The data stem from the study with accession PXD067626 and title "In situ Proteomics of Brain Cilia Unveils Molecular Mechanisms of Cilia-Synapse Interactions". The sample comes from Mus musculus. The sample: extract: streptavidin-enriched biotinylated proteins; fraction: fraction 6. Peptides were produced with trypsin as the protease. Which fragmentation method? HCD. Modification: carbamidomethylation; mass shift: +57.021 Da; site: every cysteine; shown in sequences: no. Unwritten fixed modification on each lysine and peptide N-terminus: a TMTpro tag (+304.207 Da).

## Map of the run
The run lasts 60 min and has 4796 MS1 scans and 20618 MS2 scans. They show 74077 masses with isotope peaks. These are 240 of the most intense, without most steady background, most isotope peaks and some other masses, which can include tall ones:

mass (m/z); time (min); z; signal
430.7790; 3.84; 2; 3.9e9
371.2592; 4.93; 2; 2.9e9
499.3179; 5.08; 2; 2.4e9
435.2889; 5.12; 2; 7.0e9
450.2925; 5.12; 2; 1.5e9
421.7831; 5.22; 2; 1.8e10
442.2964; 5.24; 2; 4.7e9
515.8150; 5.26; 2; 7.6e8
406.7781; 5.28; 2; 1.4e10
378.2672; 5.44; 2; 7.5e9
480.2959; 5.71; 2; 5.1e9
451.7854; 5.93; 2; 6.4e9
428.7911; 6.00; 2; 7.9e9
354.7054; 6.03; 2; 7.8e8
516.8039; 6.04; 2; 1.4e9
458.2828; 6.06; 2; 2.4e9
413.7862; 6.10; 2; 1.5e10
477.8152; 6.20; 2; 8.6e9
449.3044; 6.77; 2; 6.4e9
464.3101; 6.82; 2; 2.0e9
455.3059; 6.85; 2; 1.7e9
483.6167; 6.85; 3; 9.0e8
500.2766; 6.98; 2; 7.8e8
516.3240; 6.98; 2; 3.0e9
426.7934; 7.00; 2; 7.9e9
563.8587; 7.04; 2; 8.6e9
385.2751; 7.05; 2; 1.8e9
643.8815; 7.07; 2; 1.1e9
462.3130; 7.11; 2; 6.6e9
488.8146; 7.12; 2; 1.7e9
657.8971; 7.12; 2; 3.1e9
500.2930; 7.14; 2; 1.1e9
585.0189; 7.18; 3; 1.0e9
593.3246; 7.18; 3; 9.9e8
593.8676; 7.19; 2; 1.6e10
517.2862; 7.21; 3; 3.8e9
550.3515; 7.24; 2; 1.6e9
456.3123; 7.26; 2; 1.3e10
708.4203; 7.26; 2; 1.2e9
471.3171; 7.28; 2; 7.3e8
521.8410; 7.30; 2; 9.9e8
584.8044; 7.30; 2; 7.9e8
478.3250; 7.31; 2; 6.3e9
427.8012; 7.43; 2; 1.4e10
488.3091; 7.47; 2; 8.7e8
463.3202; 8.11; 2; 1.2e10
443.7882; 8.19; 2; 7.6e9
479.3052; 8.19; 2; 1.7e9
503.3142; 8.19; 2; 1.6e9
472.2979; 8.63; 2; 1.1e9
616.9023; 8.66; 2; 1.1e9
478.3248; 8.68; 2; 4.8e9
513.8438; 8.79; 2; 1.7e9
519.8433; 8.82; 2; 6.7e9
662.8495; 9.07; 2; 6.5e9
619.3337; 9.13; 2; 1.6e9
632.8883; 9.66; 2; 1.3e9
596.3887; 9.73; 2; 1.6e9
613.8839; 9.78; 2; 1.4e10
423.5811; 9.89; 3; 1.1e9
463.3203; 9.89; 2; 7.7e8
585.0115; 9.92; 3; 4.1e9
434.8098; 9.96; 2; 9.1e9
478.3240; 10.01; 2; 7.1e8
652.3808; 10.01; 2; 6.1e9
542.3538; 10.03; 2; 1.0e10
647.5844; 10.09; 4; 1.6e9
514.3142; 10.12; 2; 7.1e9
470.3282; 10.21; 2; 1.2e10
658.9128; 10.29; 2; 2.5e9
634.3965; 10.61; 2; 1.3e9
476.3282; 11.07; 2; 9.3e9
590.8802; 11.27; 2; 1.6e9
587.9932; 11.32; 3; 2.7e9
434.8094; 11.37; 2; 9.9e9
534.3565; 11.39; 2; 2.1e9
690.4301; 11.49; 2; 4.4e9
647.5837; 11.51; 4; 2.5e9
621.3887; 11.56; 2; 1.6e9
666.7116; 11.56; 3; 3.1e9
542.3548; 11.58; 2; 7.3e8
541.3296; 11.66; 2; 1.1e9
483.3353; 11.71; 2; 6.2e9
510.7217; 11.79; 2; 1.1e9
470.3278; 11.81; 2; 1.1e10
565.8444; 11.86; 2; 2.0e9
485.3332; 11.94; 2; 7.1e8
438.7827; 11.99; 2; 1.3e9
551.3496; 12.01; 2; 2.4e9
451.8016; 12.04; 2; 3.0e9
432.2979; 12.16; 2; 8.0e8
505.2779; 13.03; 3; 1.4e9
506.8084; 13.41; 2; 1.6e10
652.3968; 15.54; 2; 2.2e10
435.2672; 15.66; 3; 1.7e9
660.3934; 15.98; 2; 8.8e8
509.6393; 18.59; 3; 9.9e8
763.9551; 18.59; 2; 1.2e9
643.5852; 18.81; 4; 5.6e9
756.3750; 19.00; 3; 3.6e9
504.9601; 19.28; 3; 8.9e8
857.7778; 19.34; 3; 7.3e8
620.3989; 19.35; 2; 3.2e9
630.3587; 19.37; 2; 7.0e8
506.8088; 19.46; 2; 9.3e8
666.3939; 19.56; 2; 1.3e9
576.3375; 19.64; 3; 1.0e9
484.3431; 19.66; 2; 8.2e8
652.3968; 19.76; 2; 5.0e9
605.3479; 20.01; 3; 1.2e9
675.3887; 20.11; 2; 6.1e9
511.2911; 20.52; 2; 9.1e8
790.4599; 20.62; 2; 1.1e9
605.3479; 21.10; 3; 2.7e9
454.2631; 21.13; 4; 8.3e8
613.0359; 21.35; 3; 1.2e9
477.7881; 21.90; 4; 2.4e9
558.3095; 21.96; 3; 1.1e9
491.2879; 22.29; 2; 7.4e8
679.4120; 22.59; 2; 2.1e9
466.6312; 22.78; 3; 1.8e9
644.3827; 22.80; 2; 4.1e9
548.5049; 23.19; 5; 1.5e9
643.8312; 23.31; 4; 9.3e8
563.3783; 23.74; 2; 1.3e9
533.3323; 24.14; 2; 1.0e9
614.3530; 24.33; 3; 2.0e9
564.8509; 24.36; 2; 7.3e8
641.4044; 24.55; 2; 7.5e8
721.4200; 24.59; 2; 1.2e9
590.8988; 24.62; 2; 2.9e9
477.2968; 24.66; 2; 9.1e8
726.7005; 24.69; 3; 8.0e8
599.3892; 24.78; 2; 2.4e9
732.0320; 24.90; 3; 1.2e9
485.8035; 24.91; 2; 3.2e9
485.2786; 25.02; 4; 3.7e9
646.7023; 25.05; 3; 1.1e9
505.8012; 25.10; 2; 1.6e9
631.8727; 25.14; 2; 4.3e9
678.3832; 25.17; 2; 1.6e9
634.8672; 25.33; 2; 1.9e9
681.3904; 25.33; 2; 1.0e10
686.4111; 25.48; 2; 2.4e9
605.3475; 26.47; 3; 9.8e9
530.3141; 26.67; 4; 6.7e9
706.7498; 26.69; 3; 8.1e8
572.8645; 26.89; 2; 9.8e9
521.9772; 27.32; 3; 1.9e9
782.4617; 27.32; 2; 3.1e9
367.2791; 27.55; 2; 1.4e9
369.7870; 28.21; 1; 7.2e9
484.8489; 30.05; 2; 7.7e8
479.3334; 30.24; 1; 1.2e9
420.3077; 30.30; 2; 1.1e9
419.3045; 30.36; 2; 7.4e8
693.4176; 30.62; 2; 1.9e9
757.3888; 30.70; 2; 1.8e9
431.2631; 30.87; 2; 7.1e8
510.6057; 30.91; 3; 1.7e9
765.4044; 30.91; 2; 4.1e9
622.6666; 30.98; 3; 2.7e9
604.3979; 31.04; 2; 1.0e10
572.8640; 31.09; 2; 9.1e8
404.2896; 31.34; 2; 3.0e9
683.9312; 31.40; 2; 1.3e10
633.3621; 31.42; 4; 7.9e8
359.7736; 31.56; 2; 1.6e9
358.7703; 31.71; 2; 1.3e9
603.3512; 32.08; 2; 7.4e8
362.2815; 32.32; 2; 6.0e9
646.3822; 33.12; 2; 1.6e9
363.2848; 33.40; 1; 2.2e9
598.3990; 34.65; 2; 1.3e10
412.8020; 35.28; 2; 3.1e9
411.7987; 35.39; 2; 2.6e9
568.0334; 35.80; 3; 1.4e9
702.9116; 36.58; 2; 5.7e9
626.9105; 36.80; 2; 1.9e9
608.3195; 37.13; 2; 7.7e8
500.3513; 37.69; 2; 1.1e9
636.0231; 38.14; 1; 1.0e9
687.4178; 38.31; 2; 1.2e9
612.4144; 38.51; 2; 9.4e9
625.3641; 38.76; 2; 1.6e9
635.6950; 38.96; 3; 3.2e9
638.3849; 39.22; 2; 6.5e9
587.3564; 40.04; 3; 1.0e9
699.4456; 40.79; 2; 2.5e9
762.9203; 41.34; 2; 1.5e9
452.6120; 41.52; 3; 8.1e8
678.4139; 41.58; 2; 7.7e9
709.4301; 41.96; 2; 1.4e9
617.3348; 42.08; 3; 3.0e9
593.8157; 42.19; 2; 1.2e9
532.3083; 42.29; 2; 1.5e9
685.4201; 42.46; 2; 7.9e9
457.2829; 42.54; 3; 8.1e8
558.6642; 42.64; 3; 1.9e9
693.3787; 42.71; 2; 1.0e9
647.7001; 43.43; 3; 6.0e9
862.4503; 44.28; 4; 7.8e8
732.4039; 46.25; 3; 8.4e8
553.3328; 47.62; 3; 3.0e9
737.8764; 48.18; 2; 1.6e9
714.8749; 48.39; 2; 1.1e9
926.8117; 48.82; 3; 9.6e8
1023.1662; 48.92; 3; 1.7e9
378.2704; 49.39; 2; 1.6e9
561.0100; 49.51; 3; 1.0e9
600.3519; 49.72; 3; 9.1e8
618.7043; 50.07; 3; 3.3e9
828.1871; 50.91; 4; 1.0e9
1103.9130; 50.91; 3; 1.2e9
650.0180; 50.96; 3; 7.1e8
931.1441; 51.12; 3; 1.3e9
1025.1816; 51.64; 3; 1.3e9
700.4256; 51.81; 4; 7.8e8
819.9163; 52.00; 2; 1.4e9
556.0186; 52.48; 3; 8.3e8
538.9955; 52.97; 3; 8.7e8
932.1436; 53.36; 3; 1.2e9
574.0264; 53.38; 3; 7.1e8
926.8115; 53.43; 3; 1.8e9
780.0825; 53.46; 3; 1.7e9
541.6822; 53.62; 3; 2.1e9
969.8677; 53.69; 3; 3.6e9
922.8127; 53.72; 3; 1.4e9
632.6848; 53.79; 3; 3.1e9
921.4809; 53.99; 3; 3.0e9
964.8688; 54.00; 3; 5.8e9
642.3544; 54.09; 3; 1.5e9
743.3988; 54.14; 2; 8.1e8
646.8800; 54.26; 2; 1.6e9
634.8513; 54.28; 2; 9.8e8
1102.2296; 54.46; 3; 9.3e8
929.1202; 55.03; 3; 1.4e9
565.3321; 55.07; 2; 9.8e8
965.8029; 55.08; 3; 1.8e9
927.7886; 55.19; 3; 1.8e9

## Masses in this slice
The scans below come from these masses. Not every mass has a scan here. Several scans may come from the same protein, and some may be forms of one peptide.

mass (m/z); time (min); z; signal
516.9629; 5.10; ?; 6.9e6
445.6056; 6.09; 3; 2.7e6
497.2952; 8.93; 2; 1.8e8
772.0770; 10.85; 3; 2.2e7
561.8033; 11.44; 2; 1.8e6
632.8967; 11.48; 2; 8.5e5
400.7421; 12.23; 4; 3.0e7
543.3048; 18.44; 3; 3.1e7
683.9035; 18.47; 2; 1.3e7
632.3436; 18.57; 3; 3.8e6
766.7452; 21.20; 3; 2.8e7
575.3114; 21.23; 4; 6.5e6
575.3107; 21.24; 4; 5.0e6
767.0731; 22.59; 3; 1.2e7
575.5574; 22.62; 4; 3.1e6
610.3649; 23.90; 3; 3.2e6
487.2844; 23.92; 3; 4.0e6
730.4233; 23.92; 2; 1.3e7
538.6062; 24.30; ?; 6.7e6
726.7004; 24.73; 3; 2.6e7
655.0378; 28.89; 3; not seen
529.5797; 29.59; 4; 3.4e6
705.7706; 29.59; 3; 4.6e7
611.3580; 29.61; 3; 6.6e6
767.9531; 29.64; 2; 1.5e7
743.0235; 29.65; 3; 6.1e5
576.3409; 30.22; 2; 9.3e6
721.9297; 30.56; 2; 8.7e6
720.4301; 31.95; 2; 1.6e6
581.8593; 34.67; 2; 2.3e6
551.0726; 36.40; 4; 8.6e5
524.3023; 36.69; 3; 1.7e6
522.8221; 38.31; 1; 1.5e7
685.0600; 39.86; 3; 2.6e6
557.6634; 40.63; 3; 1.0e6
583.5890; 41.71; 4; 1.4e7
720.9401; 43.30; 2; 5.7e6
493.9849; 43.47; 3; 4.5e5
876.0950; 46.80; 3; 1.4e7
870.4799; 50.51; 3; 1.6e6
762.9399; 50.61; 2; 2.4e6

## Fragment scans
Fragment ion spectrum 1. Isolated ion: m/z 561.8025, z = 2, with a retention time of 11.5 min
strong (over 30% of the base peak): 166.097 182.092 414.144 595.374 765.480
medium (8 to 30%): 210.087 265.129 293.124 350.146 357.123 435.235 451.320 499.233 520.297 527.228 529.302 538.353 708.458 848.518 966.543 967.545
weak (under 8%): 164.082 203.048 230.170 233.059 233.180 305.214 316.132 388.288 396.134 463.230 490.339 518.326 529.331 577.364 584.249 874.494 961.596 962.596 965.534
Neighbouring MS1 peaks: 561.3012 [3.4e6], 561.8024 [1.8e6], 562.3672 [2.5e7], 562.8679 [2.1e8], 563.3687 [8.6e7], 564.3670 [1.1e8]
Candidates, best first: no confident match

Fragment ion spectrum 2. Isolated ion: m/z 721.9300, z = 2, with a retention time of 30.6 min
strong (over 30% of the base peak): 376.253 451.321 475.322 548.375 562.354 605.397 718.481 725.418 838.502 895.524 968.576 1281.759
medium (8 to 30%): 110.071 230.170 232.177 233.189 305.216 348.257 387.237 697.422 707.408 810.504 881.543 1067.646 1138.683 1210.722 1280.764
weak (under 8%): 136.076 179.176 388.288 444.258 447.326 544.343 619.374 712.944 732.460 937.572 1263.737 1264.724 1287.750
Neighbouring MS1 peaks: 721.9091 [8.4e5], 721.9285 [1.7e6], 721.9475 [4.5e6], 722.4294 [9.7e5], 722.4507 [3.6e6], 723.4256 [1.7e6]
Candidates, best first:
- SVQLMEK | 35%
- NSLIMEK | 20%
Another sequence also explains some of the peaks.
Annotated peaks (top candidate):
451.321: y1+
619.374: b3+
732.460: b4+
562.354: y2-H2O+
305.216: cleaved tag

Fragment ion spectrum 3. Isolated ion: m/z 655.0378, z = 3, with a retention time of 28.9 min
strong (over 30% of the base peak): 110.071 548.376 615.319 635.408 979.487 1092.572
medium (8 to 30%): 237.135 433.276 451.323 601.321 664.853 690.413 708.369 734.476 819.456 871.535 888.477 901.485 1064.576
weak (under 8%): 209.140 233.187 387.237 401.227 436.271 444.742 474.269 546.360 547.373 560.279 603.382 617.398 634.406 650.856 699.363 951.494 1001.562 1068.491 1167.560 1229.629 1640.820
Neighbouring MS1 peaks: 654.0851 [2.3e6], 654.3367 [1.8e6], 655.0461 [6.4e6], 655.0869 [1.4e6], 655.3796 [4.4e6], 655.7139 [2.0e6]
Candidates, best first:
- QLGSECLHVSPK | 99%
Protein: Acyl-coenzyme A thioesterase 1 (Acot1, O55137)
Annotated peaks:
451.323: y1+
548.376: y2+
635.408: y3+
734.476: y4+
871.535: y5+
436.271: y5++
433.276: b1+
546.360: b2+
603.382: b3+
690.413: b4+
819.456: b5+
979.487: b6+
1092.572: b7+
1229.629: b8+
615.319: b8++
664.853: b9++
708.369: b10++
617.398: y3-H2O+
699.363: b10-H2O++
951.494: a6+
1064.576: a7+
209.140: internal-HV-CO
237.135: internal-HV
110.071: immonium H

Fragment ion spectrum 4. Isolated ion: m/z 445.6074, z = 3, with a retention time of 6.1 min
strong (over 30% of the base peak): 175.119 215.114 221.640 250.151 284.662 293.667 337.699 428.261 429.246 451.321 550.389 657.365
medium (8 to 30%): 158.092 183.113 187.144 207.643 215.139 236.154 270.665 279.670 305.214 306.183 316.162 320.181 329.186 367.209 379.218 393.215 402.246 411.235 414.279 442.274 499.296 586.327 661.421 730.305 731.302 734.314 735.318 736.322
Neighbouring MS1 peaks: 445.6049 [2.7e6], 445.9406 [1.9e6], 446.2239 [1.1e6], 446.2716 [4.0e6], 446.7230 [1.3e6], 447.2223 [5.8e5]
Candidates, best first:
- HGSAQVK | 95%
Protein: Hemoglobin subunit alpha (Hba, P01942) (or a close relative)
Annotated peaks:
451.321: y1+
550.389: y2+
442.274: b1+
221.640: b1++
499.296: b2+
250.151: b2++
586.327: b3+
293.667: b3++
657.365: b4+
329.186: b4++
393.215: b5++
661.421: y3-NH3+
284.662: b3-H2O++
320.181: b4-H2O++
414.279: a1+
305.214: cleaved tag

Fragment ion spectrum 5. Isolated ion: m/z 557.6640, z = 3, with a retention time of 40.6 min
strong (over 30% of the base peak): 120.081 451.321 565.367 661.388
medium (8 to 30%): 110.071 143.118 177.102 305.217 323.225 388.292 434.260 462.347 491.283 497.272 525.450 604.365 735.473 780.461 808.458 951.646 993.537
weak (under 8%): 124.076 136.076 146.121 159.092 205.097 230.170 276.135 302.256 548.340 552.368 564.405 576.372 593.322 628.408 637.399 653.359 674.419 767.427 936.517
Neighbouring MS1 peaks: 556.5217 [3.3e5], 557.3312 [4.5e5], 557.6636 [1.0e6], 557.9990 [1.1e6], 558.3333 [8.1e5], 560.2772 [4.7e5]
Candidates, best first:
- EGLGFQGLNK | 99%
Protein: Mitochondrial 2-oxodicarboxylate carrier (Slc25a21, Q8BZ09)
Annotated peaks:
451.321: y1+
565.367: y2+
735.473: y4+
434.260: b1+
491.283: b2+
604.365: b3+
661.388: b4+
808.458: b5+
936.517: b6+
993.537: b7+
548.340: y2-NH3+
576.372: a3+
780.461: a5+
177.102: internal-GF-CO
205.097: internal-GF
276.135: internal-FQ
120.081: immonium F
305.217: cleaved tag

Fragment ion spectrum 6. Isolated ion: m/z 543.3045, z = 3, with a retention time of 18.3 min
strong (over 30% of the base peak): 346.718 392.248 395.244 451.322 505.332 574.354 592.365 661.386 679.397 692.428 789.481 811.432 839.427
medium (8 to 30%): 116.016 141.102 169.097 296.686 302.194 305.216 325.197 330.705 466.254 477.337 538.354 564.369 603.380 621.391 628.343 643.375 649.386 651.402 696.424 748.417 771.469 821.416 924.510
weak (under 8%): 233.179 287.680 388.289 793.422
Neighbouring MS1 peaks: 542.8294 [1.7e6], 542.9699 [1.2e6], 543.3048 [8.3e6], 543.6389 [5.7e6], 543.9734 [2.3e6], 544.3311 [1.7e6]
Candidates, best first:
- SLSSCPAT(-h2o)SK | 90%
Protein: Unconventional myosin-VI (Myo6, V9GX76)
Annotated peaks:
451.322: y1+
538.354: y2+
621.391: y3+
692.428: y4+
346.718: y4++
789.481: y5+
395.244: y5++
392.248: b1+
505.332: b2+
592.365: b3+
679.397: b4+
839.427: b5+
603.380: y3-H2O+
302.194: y3-H2O++
771.469: y5-H2O+
466.254: y6-H2O++
574.354: b3-H2O+
661.386: b4-H2O+
821.416: b5-H2O+
477.337: a2+
564.369: a3+
651.402: a4+
811.432: a5+
141.102: internal-PA-CO
169.097: internal-PA
305.216: cleaved tag

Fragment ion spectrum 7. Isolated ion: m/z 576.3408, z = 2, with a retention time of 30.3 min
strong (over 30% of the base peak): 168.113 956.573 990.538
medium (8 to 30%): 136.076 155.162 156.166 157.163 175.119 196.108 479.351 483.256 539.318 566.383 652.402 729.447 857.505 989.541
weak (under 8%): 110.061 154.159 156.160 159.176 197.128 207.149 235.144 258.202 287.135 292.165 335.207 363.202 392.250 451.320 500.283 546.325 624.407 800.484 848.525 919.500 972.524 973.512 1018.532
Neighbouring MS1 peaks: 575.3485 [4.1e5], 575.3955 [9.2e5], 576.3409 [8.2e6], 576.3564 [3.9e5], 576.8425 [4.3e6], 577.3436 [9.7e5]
Candidates, best first:
- SFIPVER | 90%
Protein: Acyl-coenzyme A thioesterase 1 (Acot1, O55137) (or a close relative)
Annotated peaks:
175.119: y1+
500.283: y4+
392.250: b1+
539.318: b2+
652.402: b3+
848.525: b5+
287.135: y2-NH3+
483.256: y4-NH3+
624.407: a3+

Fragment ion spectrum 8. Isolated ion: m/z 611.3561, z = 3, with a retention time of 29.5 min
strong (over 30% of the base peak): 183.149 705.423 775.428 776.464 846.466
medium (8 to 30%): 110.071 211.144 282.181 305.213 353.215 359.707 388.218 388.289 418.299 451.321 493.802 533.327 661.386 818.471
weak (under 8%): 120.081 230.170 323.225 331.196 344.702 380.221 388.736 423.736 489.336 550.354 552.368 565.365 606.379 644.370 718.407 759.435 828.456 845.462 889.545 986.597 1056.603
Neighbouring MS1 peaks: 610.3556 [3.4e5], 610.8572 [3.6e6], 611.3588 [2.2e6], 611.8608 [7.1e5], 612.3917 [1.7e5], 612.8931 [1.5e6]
Candidates, best first:
- LDQGGAPLAGT(-h2o)NK | 90%
Protein: Fructose-bisphosphate aldolase B (Aldob, Q91Y97)
Annotated peaks:
451.321: y1+
565.365: y2+
705.423: y4+
353.215: y4++
776.464: y5+
388.736: y5++
889.545: y6+
986.597: y7+
493.802: y7++
418.299: b1+
533.327: b2+
661.386: b3+
718.407: b4+
775.428: b5+
846.466: b6+
1056.603: b8+
344.702: y4-NH3++
759.435: y5-NH3+
380.221: y5-NH3++
828.456: b6-H2O+
818.471: a6+
183.149: internal-PL-CO
211.144: internal-PL
282.181: internal-APL
305.213: cleaved tag

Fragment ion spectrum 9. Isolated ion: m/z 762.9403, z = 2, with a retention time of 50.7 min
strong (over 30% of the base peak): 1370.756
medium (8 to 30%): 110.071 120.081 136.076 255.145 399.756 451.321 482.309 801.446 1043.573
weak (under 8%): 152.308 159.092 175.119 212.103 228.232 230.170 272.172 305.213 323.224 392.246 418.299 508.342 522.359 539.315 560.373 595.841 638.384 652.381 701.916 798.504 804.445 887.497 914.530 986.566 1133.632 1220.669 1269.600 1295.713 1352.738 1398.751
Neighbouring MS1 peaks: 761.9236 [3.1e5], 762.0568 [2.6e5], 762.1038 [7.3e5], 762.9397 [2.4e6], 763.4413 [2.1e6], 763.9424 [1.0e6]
Candidates, best first:
- SFVYLEPLPR | 99%
Protein: Alpha-2-macroglobulin (A2M, Q7SIH1, Bos taurus), a common contaminant
Annotated peaks:
175.119: y1+
272.172: y2+
482.309: y4+
887.497: y7+
986.566: y8+
1133.632: y9+
392.246: b1+
539.315: b2+
638.384: b3+
801.446: b4+
914.530: b5+
1043.573: b6+
255.145: y2-NH3+
120.081: immonium F
136.076: immonium Y
305.213: cleaved tag

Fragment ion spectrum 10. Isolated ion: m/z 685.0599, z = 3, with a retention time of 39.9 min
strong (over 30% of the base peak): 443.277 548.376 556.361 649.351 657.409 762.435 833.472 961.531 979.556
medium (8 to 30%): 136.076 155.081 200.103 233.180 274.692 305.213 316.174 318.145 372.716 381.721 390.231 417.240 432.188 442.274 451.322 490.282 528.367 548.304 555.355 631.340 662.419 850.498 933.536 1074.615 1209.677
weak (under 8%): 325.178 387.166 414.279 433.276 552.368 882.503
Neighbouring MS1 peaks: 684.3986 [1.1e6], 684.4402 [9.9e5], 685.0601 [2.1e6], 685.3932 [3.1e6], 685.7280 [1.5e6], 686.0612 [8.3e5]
Candidates, best first:
- QDTLAQIPGYNPK | 99%
Protein: Sodium-coupled monocarboxylate transporter 2 (Slc5a12, Q49B93)
Annotated peaks:
451.322: y1+
548.376: y2+
274.692: y2++
662.419: y3+
882.503: y5+
979.556: y6+
490.282: y6++
433.276: b1+
548.304: b2+
649.351: b3+
762.435: b4+
833.472: b5+
961.531: b6+
1074.615: b7+
631.340: b3-H2O+
933.536: a6+
155.081: internal-PG
200.103: internal-AQ
318.145: internal-PGY
432.188: internal-PGYN
136.076: immonium Y
305.213: cleaved tag

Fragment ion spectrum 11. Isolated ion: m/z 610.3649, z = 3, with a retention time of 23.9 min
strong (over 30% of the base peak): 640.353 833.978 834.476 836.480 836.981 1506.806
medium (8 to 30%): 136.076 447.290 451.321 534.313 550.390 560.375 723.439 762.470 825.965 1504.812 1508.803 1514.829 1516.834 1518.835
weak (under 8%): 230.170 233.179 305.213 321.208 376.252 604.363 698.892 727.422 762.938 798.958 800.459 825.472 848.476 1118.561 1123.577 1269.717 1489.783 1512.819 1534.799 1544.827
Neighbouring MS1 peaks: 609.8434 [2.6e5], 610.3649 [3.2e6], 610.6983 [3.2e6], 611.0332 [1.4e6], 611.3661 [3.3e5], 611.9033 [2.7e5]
Candidates, best first:
- AAIYSTRPDVK | 99%
Protein: Gamma-adducin (Add3, Q9QYB5)
Annotated peaks:
451.321: y1+
550.390: y2+
762.470: y4+
1269.717: y8+
727.422: y10++
376.252: b1+
447.290: b2+
560.375: b3+
723.439: b4+
534.313: b7++
640.353: b9++
604.363: precursor-H2O+++
136.076: immonium Y
305.213: cleaved tag

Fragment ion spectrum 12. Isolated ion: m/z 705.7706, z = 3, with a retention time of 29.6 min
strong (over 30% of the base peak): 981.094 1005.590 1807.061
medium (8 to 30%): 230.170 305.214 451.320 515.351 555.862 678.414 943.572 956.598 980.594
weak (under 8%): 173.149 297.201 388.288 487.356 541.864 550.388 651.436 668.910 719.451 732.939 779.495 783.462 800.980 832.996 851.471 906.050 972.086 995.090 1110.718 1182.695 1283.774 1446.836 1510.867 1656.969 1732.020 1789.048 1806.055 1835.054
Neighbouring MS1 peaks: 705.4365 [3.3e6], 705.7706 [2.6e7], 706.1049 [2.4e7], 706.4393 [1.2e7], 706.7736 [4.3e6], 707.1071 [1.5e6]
Candidates, best first:
- PIYKPEQTVK | 99%
Protein: Alpha-2-macroglobulin (A2M, Q7SIH1, Bos taurus), a common contaminant
Annotated peaks:
451.320: y1+
550.388: y2+
651.436: y3+
779.495: y4+
1005.590: y6+
719.451: y7++
800.980: y8++
515.351: b2+
678.414: b3+
1110.718: b4+
555.862: b4++
668.910: b6++
732.939: b7++
783.462: b8++
832.996: b9++
487.356: a2+
305.214: cleaved tag

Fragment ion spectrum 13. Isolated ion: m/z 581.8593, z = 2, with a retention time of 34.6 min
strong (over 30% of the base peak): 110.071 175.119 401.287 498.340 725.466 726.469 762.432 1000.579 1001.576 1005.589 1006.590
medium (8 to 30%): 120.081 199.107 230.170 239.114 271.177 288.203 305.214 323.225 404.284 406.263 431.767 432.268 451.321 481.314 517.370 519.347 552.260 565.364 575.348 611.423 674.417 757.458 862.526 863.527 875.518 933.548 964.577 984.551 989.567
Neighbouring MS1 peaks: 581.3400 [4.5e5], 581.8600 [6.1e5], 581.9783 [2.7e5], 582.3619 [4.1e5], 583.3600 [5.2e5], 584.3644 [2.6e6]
Candidates, best first:
- TLQDIIR | 98%
Protein: Glycogen phosphorylase, brain form (Pygb, Q8CI94) (or a close relative)
Annotated peaks:
175.119: y1+
288.203: y2+
401.287: y3+
757.458: y6+
406.263: b1+
519.347: b2+
762.432: b4+
875.518: b5+
271.177: y2-NH3+
305.214: cleaved tag

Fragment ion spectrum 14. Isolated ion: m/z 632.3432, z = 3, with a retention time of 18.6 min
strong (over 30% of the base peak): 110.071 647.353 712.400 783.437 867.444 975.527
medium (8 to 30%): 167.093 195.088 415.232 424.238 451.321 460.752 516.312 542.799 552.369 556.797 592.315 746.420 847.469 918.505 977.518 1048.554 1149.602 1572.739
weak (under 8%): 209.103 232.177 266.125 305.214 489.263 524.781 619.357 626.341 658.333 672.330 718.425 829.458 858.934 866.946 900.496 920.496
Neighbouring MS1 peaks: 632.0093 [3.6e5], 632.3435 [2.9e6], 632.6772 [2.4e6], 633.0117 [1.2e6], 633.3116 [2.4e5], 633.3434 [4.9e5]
Candidates, best first:
- PNMVTAGHACTK | 99%
Protein: Fructose-bisphosphate aldolase B (Aldob, Q91Y97)
Annotated peaks:
451.321: y1+
552.369: y2+
712.400: y3+
783.437: y4+
920.496: y5+
460.752: y5++
977.518: y6+
489.263: y6++
1048.554: y7+
524.781: y7++
1149.602: y8+
516.312: b2+
647.353: b3+
746.420: b4+
847.469: b5+
918.505: b6+
975.527: b7+
556.797: b8++
592.315: b9++
672.330: b10++
829.458: b5-H2O+
900.496: b6-H2O+
619.357: a3+
718.425: a4+
626.341: precursor-H2O+++
167.093: internal-GH-CO
195.088: internal-GH
209.103: internal-HA
266.125: internal-AGH
110.071: immonium H
305.214: cleaved tag

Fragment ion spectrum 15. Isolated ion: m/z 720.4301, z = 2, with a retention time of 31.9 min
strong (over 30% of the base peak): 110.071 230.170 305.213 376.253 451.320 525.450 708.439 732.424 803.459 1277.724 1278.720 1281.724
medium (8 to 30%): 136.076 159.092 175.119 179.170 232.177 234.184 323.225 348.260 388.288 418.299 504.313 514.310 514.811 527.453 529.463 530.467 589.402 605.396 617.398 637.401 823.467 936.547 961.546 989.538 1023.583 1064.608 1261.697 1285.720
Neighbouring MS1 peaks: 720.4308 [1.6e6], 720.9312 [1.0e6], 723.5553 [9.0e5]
Candidates, best first:
- AQIDAWK | 99%
Protein: Peroxisomal succinyl-coenzyme A thioesterase (Acot4, Q8BWN8)
Annotated peaks:
451.320: y1+
637.401: y2+
708.439: y3+
823.467: y4+
936.547: y5+
1064.608: y6+
376.253: b1+
504.313: b2+
617.398: b3+
732.424: b4+
803.459: b5+
989.538: b6+
348.260: a1+
589.402: a3+
961.546: a6+
159.092: immonium W
305.213: cleaved tag

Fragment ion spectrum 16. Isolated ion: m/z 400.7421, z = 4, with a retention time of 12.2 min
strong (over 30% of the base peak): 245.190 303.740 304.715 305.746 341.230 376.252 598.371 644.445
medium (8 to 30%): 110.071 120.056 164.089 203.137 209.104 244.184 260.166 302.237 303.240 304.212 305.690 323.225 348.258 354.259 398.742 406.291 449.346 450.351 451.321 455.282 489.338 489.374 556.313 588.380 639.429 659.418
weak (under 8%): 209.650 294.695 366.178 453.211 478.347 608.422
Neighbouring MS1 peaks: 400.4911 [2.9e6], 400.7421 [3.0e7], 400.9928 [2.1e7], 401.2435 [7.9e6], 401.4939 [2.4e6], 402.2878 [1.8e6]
Candidates, best first:
- ALSDLHAHK | 99%
Protein: Hemoglobin subunit alpha (Hba, P01942) (or a close relative)
Annotated peaks:
451.321: y1+
588.380: y2+
294.695: y2++
659.418: y3+
398.742: y4++
455.282: y5++
556.313: y7++
376.252: b1+
489.338: b2+
348.258: a1+
366.178: internal-DLH
453.211: internal-SDLH
110.071: immonium H

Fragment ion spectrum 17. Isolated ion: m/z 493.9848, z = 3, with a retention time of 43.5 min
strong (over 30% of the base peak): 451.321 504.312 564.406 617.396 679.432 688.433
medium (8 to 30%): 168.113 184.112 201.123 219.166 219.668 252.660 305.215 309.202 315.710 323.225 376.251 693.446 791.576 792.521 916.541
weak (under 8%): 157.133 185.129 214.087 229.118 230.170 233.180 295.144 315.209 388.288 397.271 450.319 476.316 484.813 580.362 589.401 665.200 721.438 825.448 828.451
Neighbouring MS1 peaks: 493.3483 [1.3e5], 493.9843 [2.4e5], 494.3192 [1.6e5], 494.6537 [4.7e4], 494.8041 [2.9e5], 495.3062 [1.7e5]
Candidates, best first:
- AQIALDIK | 99%
Protein: Exosome RNA helicase MTR4 (Mtrex, Q9CZU3)
Annotated peaks:
451.321: y1+
564.406: y2+
679.432: y3+
792.521: y4+
376.251: b1+
504.312: b2+
617.396: b3+
688.433: b4+
916.541: b6+
476.316: a2+
589.401: a3+
157.133: internal-IA-CO
185.129: internal-IA
201.123: internal-LD-CO
229.118: internal-LD
305.215: cleaved tag

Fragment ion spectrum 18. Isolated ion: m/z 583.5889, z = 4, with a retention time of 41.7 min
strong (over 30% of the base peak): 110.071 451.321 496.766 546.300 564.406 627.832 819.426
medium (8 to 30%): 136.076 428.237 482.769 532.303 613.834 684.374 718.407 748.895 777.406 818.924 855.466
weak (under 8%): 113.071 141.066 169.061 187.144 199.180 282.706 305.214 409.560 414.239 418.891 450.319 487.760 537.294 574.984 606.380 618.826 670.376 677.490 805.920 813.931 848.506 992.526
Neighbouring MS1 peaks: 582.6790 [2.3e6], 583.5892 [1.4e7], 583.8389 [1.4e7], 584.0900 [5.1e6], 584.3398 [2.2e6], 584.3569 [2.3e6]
Candidates, best first:
- ALNDHHVYLEGTLLK | 99%
Protein: Fructose-bisphosphate aldolase B (Aldob, Q91Y97)
Annotated peaks:
451.321: y1+
564.406: y2+
282.706: y2++
677.490: y3+
718.407: b4+
855.466: b5+
428.237: b5++
992.526: b6+
496.766: b6++
546.300: b7++
627.832: b8++
418.891: b8+++
684.374: b9++
748.895: b10++
777.406: b11++
487.760: b6-H2O++
537.294: b7-H2O++
618.826: b8-H2O++
818.924: b12-H2O++
110.071: immonium H
136.076: immonium Y
305.214: cleaved tag
819.426: b12-H2O++ 13C

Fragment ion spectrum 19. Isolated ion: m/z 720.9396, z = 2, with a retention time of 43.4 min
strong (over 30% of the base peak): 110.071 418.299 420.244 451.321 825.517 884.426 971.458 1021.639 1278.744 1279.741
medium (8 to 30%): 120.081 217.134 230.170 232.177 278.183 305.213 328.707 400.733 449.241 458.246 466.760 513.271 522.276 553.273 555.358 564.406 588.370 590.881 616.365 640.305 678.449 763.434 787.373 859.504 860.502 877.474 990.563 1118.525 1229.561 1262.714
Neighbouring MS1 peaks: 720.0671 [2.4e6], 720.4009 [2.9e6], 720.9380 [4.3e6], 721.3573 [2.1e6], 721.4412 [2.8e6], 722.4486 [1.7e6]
Candidates, best first:
- DPVFNLK | 98%
Protein: Peroxisomal acyl-coenzyme A oxidase 2 (Acox2, Q9QXD1)
Annotated peaks:
451.321: y1+
564.406: y2+
678.449: y3+
825.517: y4+
1021.639: y6+
420.244: b1+
616.365: b3+
763.434: b4+
877.474: b5+
990.563: b6+
588.370: a3+
120.081: immonium F
305.213: cleaved tag

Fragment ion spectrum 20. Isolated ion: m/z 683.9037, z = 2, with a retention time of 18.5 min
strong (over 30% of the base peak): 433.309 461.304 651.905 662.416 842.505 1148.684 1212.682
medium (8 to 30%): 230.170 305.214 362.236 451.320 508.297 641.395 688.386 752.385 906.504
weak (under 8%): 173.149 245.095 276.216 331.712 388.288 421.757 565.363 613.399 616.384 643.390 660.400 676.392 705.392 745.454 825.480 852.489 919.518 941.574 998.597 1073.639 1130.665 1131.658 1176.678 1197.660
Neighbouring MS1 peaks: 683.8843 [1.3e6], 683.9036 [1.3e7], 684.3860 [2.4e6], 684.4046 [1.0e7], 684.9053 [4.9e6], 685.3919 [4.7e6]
Candidates, best first:
- GVPM(ox)PNK | 99%
Protein: Alpha-2-macroglobulin (A2M, Q7SIH1, Bos taurus), a common contaminant
Annotated peaks:
451.320: y1+
565.363: y2+
662.416: y3+
906.504: y5+
362.236: b1+
461.304: b2+
705.392: b4+
745.454: y4-CH4SO+
842.505: y5-CH4SO+
941.574: y6-CH4SO+
641.395: b4-CH4SO+
852.489: b6-CH4SO+
433.309: a2+
651.905: precursor-CH4SO++
305.214: cleaved tag

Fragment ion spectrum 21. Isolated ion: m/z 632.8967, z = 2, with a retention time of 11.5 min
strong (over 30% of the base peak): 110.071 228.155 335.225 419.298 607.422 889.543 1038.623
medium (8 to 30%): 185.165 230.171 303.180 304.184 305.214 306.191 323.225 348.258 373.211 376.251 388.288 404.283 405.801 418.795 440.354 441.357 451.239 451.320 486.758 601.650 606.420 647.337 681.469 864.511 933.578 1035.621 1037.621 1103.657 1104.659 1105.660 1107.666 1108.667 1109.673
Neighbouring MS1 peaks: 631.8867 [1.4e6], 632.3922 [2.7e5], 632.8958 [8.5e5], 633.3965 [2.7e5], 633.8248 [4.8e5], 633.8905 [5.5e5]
Candidates, best first:
- APGVANK | 85%
Protein: Coxsackievirus and adenovirus receptor homolog (Cxadr, P97792)
Annotated peaks:
451.320: y1+
889.543: y6+
376.251: b1+
348.258: a1+
305.214: cleaved tag

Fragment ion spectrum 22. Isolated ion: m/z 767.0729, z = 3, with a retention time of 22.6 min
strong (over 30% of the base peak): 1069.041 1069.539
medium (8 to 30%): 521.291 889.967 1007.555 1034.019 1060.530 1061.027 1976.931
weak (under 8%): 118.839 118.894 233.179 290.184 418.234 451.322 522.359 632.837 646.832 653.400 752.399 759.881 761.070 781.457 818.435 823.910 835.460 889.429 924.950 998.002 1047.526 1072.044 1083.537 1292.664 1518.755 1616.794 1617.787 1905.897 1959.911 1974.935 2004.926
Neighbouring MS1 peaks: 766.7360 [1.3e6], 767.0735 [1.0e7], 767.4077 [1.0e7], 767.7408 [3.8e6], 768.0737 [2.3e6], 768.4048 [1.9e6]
Candidates, best first:
- TN(deam)GTRPQMTPEQMAK | 98%
Protein: Unconventional myosin-VI (Myo6, V9GX76)
Annotated peaks:
451.322: y1+
522.359: y2+
653.400: y3+
781.457: y4+
1007.555: y6+
889.967: y13++
521.291: b2+
835.460: b5+
418.234: b5++
1292.664: b9+
646.832: b9++
1518.755: b11+
759.881: b11++
823.910: b12++
889.429: b13++
924.950: b14++
818.435: b5-NH3+
761.070: precursor-H2O+++

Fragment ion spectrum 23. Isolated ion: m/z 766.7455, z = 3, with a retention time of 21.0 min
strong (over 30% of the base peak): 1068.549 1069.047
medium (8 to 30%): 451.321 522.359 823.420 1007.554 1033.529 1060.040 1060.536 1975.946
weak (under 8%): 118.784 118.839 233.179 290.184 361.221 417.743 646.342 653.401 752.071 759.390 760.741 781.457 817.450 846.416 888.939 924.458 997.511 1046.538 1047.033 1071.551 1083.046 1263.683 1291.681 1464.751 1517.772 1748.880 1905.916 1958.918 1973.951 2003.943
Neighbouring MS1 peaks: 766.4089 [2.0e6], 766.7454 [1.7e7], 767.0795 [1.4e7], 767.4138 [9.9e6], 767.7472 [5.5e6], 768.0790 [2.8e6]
Against scan 22, the neutral mass is about 0.98 Da lighter. The peaks in common include that scan's y1+, y2+, y3+, y4+ and y6+. Moved by the same mass, divided by the ion's charge: scan 22's b5++ to 417.743, b9+ to 1291.681, b9++ to 646.342, b11+ to 1517.772, b11++ to 759.390.
Candidates, best first:
- TNGTRPQMTPEQMAK | 90%
Protein: Unconventional myosin-VI (Myo6, V9GX76)
Annotated peaks:
451.321: y1+
522.359: y2+
653.401: y3+
781.457: y4+
1007.554: y6+
1464.751: y10+
417.743: b5++
1291.681: b9+
646.342: b9++
1517.772: b11+
759.390: b11++
823.420: b12++
888.939: b13++
924.458: b14++
817.450: b5-NH3+
1263.683: a9+
760.741: precursor-H2O+++

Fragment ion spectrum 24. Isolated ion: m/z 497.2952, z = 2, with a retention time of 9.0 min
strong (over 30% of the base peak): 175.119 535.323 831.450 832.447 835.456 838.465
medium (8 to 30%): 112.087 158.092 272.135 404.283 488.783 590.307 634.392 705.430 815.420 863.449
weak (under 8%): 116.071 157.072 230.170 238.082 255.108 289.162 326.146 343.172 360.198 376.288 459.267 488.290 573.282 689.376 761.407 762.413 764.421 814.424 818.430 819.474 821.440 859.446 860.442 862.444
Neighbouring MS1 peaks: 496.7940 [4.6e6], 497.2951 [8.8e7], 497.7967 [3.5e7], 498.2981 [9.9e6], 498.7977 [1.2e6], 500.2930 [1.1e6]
Candidates, best first:
- VMVAGGR | 98%
Protein: Flotillin-1 (Flot1, O08917)
Annotated peaks:
175.119: y1+
289.162: y3+
360.198: y4+
459.267: y5+
590.307: y6+
404.283: b1+
535.323: b2+
634.392: b3+
705.430: b4+
819.474: b6+
158.092: y1-NH3+
272.135: y3-NH3+
343.172: y4-NH3+
573.282: y6-NH3+
376.288: a1+
488.290: precursor-H2O++
488.783: precursor-NH3++
112.087: immonium R-NH3

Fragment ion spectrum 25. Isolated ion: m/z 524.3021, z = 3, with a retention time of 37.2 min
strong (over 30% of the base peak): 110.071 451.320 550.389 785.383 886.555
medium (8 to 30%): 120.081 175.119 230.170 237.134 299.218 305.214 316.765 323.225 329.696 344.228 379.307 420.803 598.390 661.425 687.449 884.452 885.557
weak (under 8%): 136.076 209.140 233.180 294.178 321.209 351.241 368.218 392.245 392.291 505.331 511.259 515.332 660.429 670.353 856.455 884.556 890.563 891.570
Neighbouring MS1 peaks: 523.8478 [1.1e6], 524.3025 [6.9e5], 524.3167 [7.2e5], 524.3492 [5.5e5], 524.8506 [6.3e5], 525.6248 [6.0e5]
Candidates, best first:
- SMFDVHVK | 99%
Protein: Glycogen phosphorylase, brain form (Pygb, Q8CI94) (or a close relative)
Annotated peaks:
451.320: y1+
550.389: y2+
687.449: y3+
344.228: y3++
392.245: b1+
670.353: b3+
785.383: b4+
884.452: b5+
511.259: b6++
856.455: a5+
209.140: internal-VH-CO
237.134: internal-VH
110.071: immonium H
120.081: immonium F
305.214: cleaved tag

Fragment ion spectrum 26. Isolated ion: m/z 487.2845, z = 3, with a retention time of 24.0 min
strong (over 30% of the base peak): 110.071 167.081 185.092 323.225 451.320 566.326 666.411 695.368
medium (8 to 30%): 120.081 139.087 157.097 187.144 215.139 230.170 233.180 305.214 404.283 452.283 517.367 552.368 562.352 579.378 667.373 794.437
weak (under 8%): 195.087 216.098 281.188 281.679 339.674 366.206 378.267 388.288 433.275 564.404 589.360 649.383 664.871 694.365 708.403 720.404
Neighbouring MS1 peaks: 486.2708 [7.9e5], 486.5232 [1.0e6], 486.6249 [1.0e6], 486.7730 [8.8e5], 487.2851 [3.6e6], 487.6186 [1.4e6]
Candidates, best first:
- FNEVSQK | 99%
Protein: Fibrillin-1 (Fbn1, Q61554)
Annotated peaks:
451.320: y1+
579.378: y2+
666.411: y3+
452.283: b1+
566.326: b2+
695.368: b3+
794.437: b4+
562.352: y2-NH3+
281.679: y2-NH3++
649.383: y3-NH3+
667.373: a3+
216.098: internal-SQ
120.081: immonium F
305.214: cleaved tag

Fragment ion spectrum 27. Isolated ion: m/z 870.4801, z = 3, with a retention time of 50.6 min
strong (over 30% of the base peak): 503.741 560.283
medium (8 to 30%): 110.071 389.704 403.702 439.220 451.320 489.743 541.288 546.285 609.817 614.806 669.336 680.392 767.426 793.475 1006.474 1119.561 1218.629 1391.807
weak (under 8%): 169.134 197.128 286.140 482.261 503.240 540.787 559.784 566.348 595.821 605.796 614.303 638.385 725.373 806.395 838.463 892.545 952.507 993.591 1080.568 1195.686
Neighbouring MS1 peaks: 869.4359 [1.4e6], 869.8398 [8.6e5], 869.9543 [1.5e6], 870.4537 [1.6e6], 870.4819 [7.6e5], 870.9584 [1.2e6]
Candidates, best first:
- GCFHAEIVPVTTTVLNDK | 99%
Protein: 3-ketoacyl-CoA thiolase B, peroxisomal (Acaa1b, Q8VCH0)
Annotated peaks:
451.320: y1+
566.348: y2+
680.392: y3+
793.475: y4+
892.545: y5+
993.591: y6+
1195.686: y8+
1391.807: y10+
669.336: b3+
806.395: b4+
403.702: b4++
439.220: b5++
1006.474: b6+
503.741: b6++
1119.561: b7+
560.283: b7++
1218.629: b8+
609.817: b8++
169.134: internal-VP-CO
197.128: internal-VP
110.071: immonium H

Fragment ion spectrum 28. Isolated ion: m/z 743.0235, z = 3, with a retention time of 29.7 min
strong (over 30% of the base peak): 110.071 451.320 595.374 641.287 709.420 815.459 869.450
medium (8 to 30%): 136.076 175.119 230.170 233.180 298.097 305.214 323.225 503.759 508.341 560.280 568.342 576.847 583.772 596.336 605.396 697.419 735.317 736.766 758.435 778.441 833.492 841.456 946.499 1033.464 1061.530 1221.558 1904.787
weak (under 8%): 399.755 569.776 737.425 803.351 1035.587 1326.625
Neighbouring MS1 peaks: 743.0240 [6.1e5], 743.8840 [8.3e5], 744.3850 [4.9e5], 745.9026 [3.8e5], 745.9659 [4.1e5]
Candidates, best first:
- GSFICHCDMGYSGK | 99%
Protein: Fibrillin-1 (Fbn1, Q61554)
Annotated peaks:
451.320: y1+
508.341: y2+
595.374: y3+
758.435: y4+
815.459: y5+
946.499: y6+
1061.530: y7+
1221.558: y8+
596.336: b3+
709.420: b4+
869.450: b5+
503.759: b6++
583.772: b7++
641.287: b8++
735.317: b10++
568.342: a3+
841.456: a5+
298.097: internal-CH
110.071: immonium H
136.076: immonium Y
305.214: cleaved tag

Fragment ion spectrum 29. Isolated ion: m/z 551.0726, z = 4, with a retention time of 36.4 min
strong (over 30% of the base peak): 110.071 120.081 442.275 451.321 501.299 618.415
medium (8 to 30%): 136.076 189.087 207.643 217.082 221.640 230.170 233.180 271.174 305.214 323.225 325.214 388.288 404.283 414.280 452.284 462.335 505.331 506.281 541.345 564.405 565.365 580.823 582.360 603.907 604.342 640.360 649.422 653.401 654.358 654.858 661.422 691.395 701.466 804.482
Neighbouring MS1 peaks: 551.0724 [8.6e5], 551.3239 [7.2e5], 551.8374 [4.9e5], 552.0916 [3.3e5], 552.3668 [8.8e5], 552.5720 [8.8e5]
Candidates, best first:
- HVLNQDLTFQHIK | 99%
Protein: Lysophospholipase-like protein 1 (Lyplal1, Q3UFF7)
Annotated peaks:
451.321: y1+
564.405: y2+
701.466: y3+
442.275: b1+
221.640: b1++
541.345: b2+
271.174: b2++
506.281: b6++
604.342: b8-H2O++
414.280: a1+
110.071: immonium H
120.081: immonium F
305.214: cleaved tag

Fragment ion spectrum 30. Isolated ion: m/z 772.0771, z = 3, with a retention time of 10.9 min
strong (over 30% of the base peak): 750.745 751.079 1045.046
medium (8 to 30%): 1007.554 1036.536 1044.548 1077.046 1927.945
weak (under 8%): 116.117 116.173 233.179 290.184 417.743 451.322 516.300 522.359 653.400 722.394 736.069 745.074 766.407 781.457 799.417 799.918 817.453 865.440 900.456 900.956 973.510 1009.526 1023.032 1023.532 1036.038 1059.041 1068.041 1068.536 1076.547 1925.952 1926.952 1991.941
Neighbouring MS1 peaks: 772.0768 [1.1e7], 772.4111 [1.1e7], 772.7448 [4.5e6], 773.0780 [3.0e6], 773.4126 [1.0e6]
Compared with scan 23, this peptide measures about 15.99 Da heavier. The peaks in common include that scan's b5++, y1+, y2+, y3+, y4+ and y6+.
Candidates, best first:
- TNGTRPQM(ox)TPEQMAK | 90%
Protein: Unconventional myosin-VI (Myo6, V9GX76)
Annotated peaks:
451.322: y1+
522.359: y2+
653.400: y3+
781.457: y4+
1007.554: y6+
417.743: b5++
817.453: b5-NH3+
750.745: precursor-CH4SO+++
766.407: precursor-NH3+++
751.079: precursor-CH4SO+++ 13C

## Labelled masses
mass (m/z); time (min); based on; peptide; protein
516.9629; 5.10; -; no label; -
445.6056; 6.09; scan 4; HGSAQVK; Hba (or a close relative)
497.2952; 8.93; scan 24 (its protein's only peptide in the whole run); VMVAGGR; Flot1 (rests on one peptide)
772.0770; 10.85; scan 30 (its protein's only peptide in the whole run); TNGTRPQM(ox)TPEQMAK; Myo6 (rests on one peptide)
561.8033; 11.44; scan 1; no label; -
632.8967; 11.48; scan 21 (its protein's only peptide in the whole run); APGVANK; Cxadr (rests on one peptide)
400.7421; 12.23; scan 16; ALSDLHAHK; Hba (or a close relative)
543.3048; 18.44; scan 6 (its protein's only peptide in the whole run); SLSSCPAT(-h2o)SK; Myo6 (rests on one peptide)
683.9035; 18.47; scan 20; GVPM(ox)PNK; A2M of Bos taurus, a contaminant
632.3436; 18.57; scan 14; PNMVTAGHACTK; Aldob
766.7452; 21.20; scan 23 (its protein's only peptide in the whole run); TNGTRPQMTPEQMAK; Myo6 (rests on one peptide)
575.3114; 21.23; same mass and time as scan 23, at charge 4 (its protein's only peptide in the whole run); TNGTRPQMTPEQMAK; Myo6 (rests on one peptide)
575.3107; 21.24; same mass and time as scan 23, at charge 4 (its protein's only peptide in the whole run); TNGTRPQMTPEQMAK; Myo6 (rests on one peptide)
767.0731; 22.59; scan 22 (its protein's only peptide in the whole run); TN(deam)GTRPQMTPEQMAK; Myo6 (rests on one peptide)
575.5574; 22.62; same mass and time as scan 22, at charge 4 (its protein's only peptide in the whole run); TN(deam)GTRPQMTPEQMAK; Myo6 (rests on one peptide)
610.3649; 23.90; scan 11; AAIYSTRPDVK; Add3
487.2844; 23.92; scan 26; FNEVSQK; Fbn1
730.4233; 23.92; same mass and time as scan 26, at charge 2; FNEVSQK; Fbn1
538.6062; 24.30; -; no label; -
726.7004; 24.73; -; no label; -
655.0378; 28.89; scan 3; QLGSECLHVSPK; Acot1
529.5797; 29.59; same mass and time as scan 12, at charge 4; PIYKPEQTVK; A2M of Bos taurus, a contaminant
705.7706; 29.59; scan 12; PIYKPEQTVK; A2M of Bos taurus, a contaminant
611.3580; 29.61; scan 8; LDQGGAPLAGT(-h2o)NK; Aldob
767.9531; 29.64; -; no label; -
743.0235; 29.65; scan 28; GSFICHCDMGYSGK; Fbn1
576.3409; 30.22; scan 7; SFIPVER; Acot1 (or a close relative)
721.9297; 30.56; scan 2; SVQLMEK (only a guess); -
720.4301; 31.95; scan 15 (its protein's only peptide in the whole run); AQIDAWK; Acot4 (rests on one peptide)
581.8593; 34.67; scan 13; TLQDIIR; Pygb (or a close relative)
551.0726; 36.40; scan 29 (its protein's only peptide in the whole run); HVLNQDLTFQHIK; Lyplal1 (rests on one peptide)
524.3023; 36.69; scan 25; SMFDVHVK; Pygb (or a close relative)
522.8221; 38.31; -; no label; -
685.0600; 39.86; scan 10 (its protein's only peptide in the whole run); QDTLAQIPGYNPK; Slc5a12 (rests on one peptide)
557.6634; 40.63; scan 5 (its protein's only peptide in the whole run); EGLGFQGLNK; Slc25a21 (rests on one peptide)
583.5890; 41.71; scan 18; ALNDHHVYLEGTLLK; Aldob
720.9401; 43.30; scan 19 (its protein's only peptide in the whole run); DPVFNLK; Acox2 (rests on one peptide)
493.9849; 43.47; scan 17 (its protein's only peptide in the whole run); AQIALDIK; Mtrex (rests on one peptide)
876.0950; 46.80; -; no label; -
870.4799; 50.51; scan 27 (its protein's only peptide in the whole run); GCFHAEIVPVTTTVLNDK; Acaa1b (rests on one peptide)
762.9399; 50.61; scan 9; SFVYLEPLPR; A2M of Bos taurus, a contaminant

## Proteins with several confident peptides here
- Scans 3 and 7: 2 peptides of Acyl-coenzyme A thioesterase 1 (Acot1, O55137). These scans cover residues 305-311 and 407-418 of its 419 residues. 1 of the peptides could also come from a close relative.
- Scans 4 and 16: 2 peptides of Hemoglobin subunit alpha (Hba, P01942). These scans cover residues 51-57 and 83-91 of its 142 residues.
- Scans 6, 22, 23 and 30: 2 peptides of Unconventional myosin-VI (Myo6, V9GX76). These scans cover residues 1036-1060 of its 1294 residues.
- Scans 8, 14 and 18: 3 peptides of Fructose-bisphosphate aldolase B (Aldob, Q91Y97). These scans cover residues 109-121 and 216-242 of its 364 residues.
- Scans 9, 12 and 20: 3 peptides of Alpha-2-macroglobulin (A2M, Q7SIH1, Bos taurus), a common contaminant. These scans cover residues 136-145, 376-382 and 457-466 of its 1510 residues.
- Scans 13 and 25: 2 peptides of Glycogen phosphorylase, brain form (Pygb, Q8CI94). These scans cover residues 304-310 and 562-569 of its 843 residues. Each could also come from a close relative.
- Scans 26 and 28: 2 peptides of Fibrillin-1 (Fbn1, Q61554). These scans cover residues 279-285 and 1303-1316 of its 2873 residues.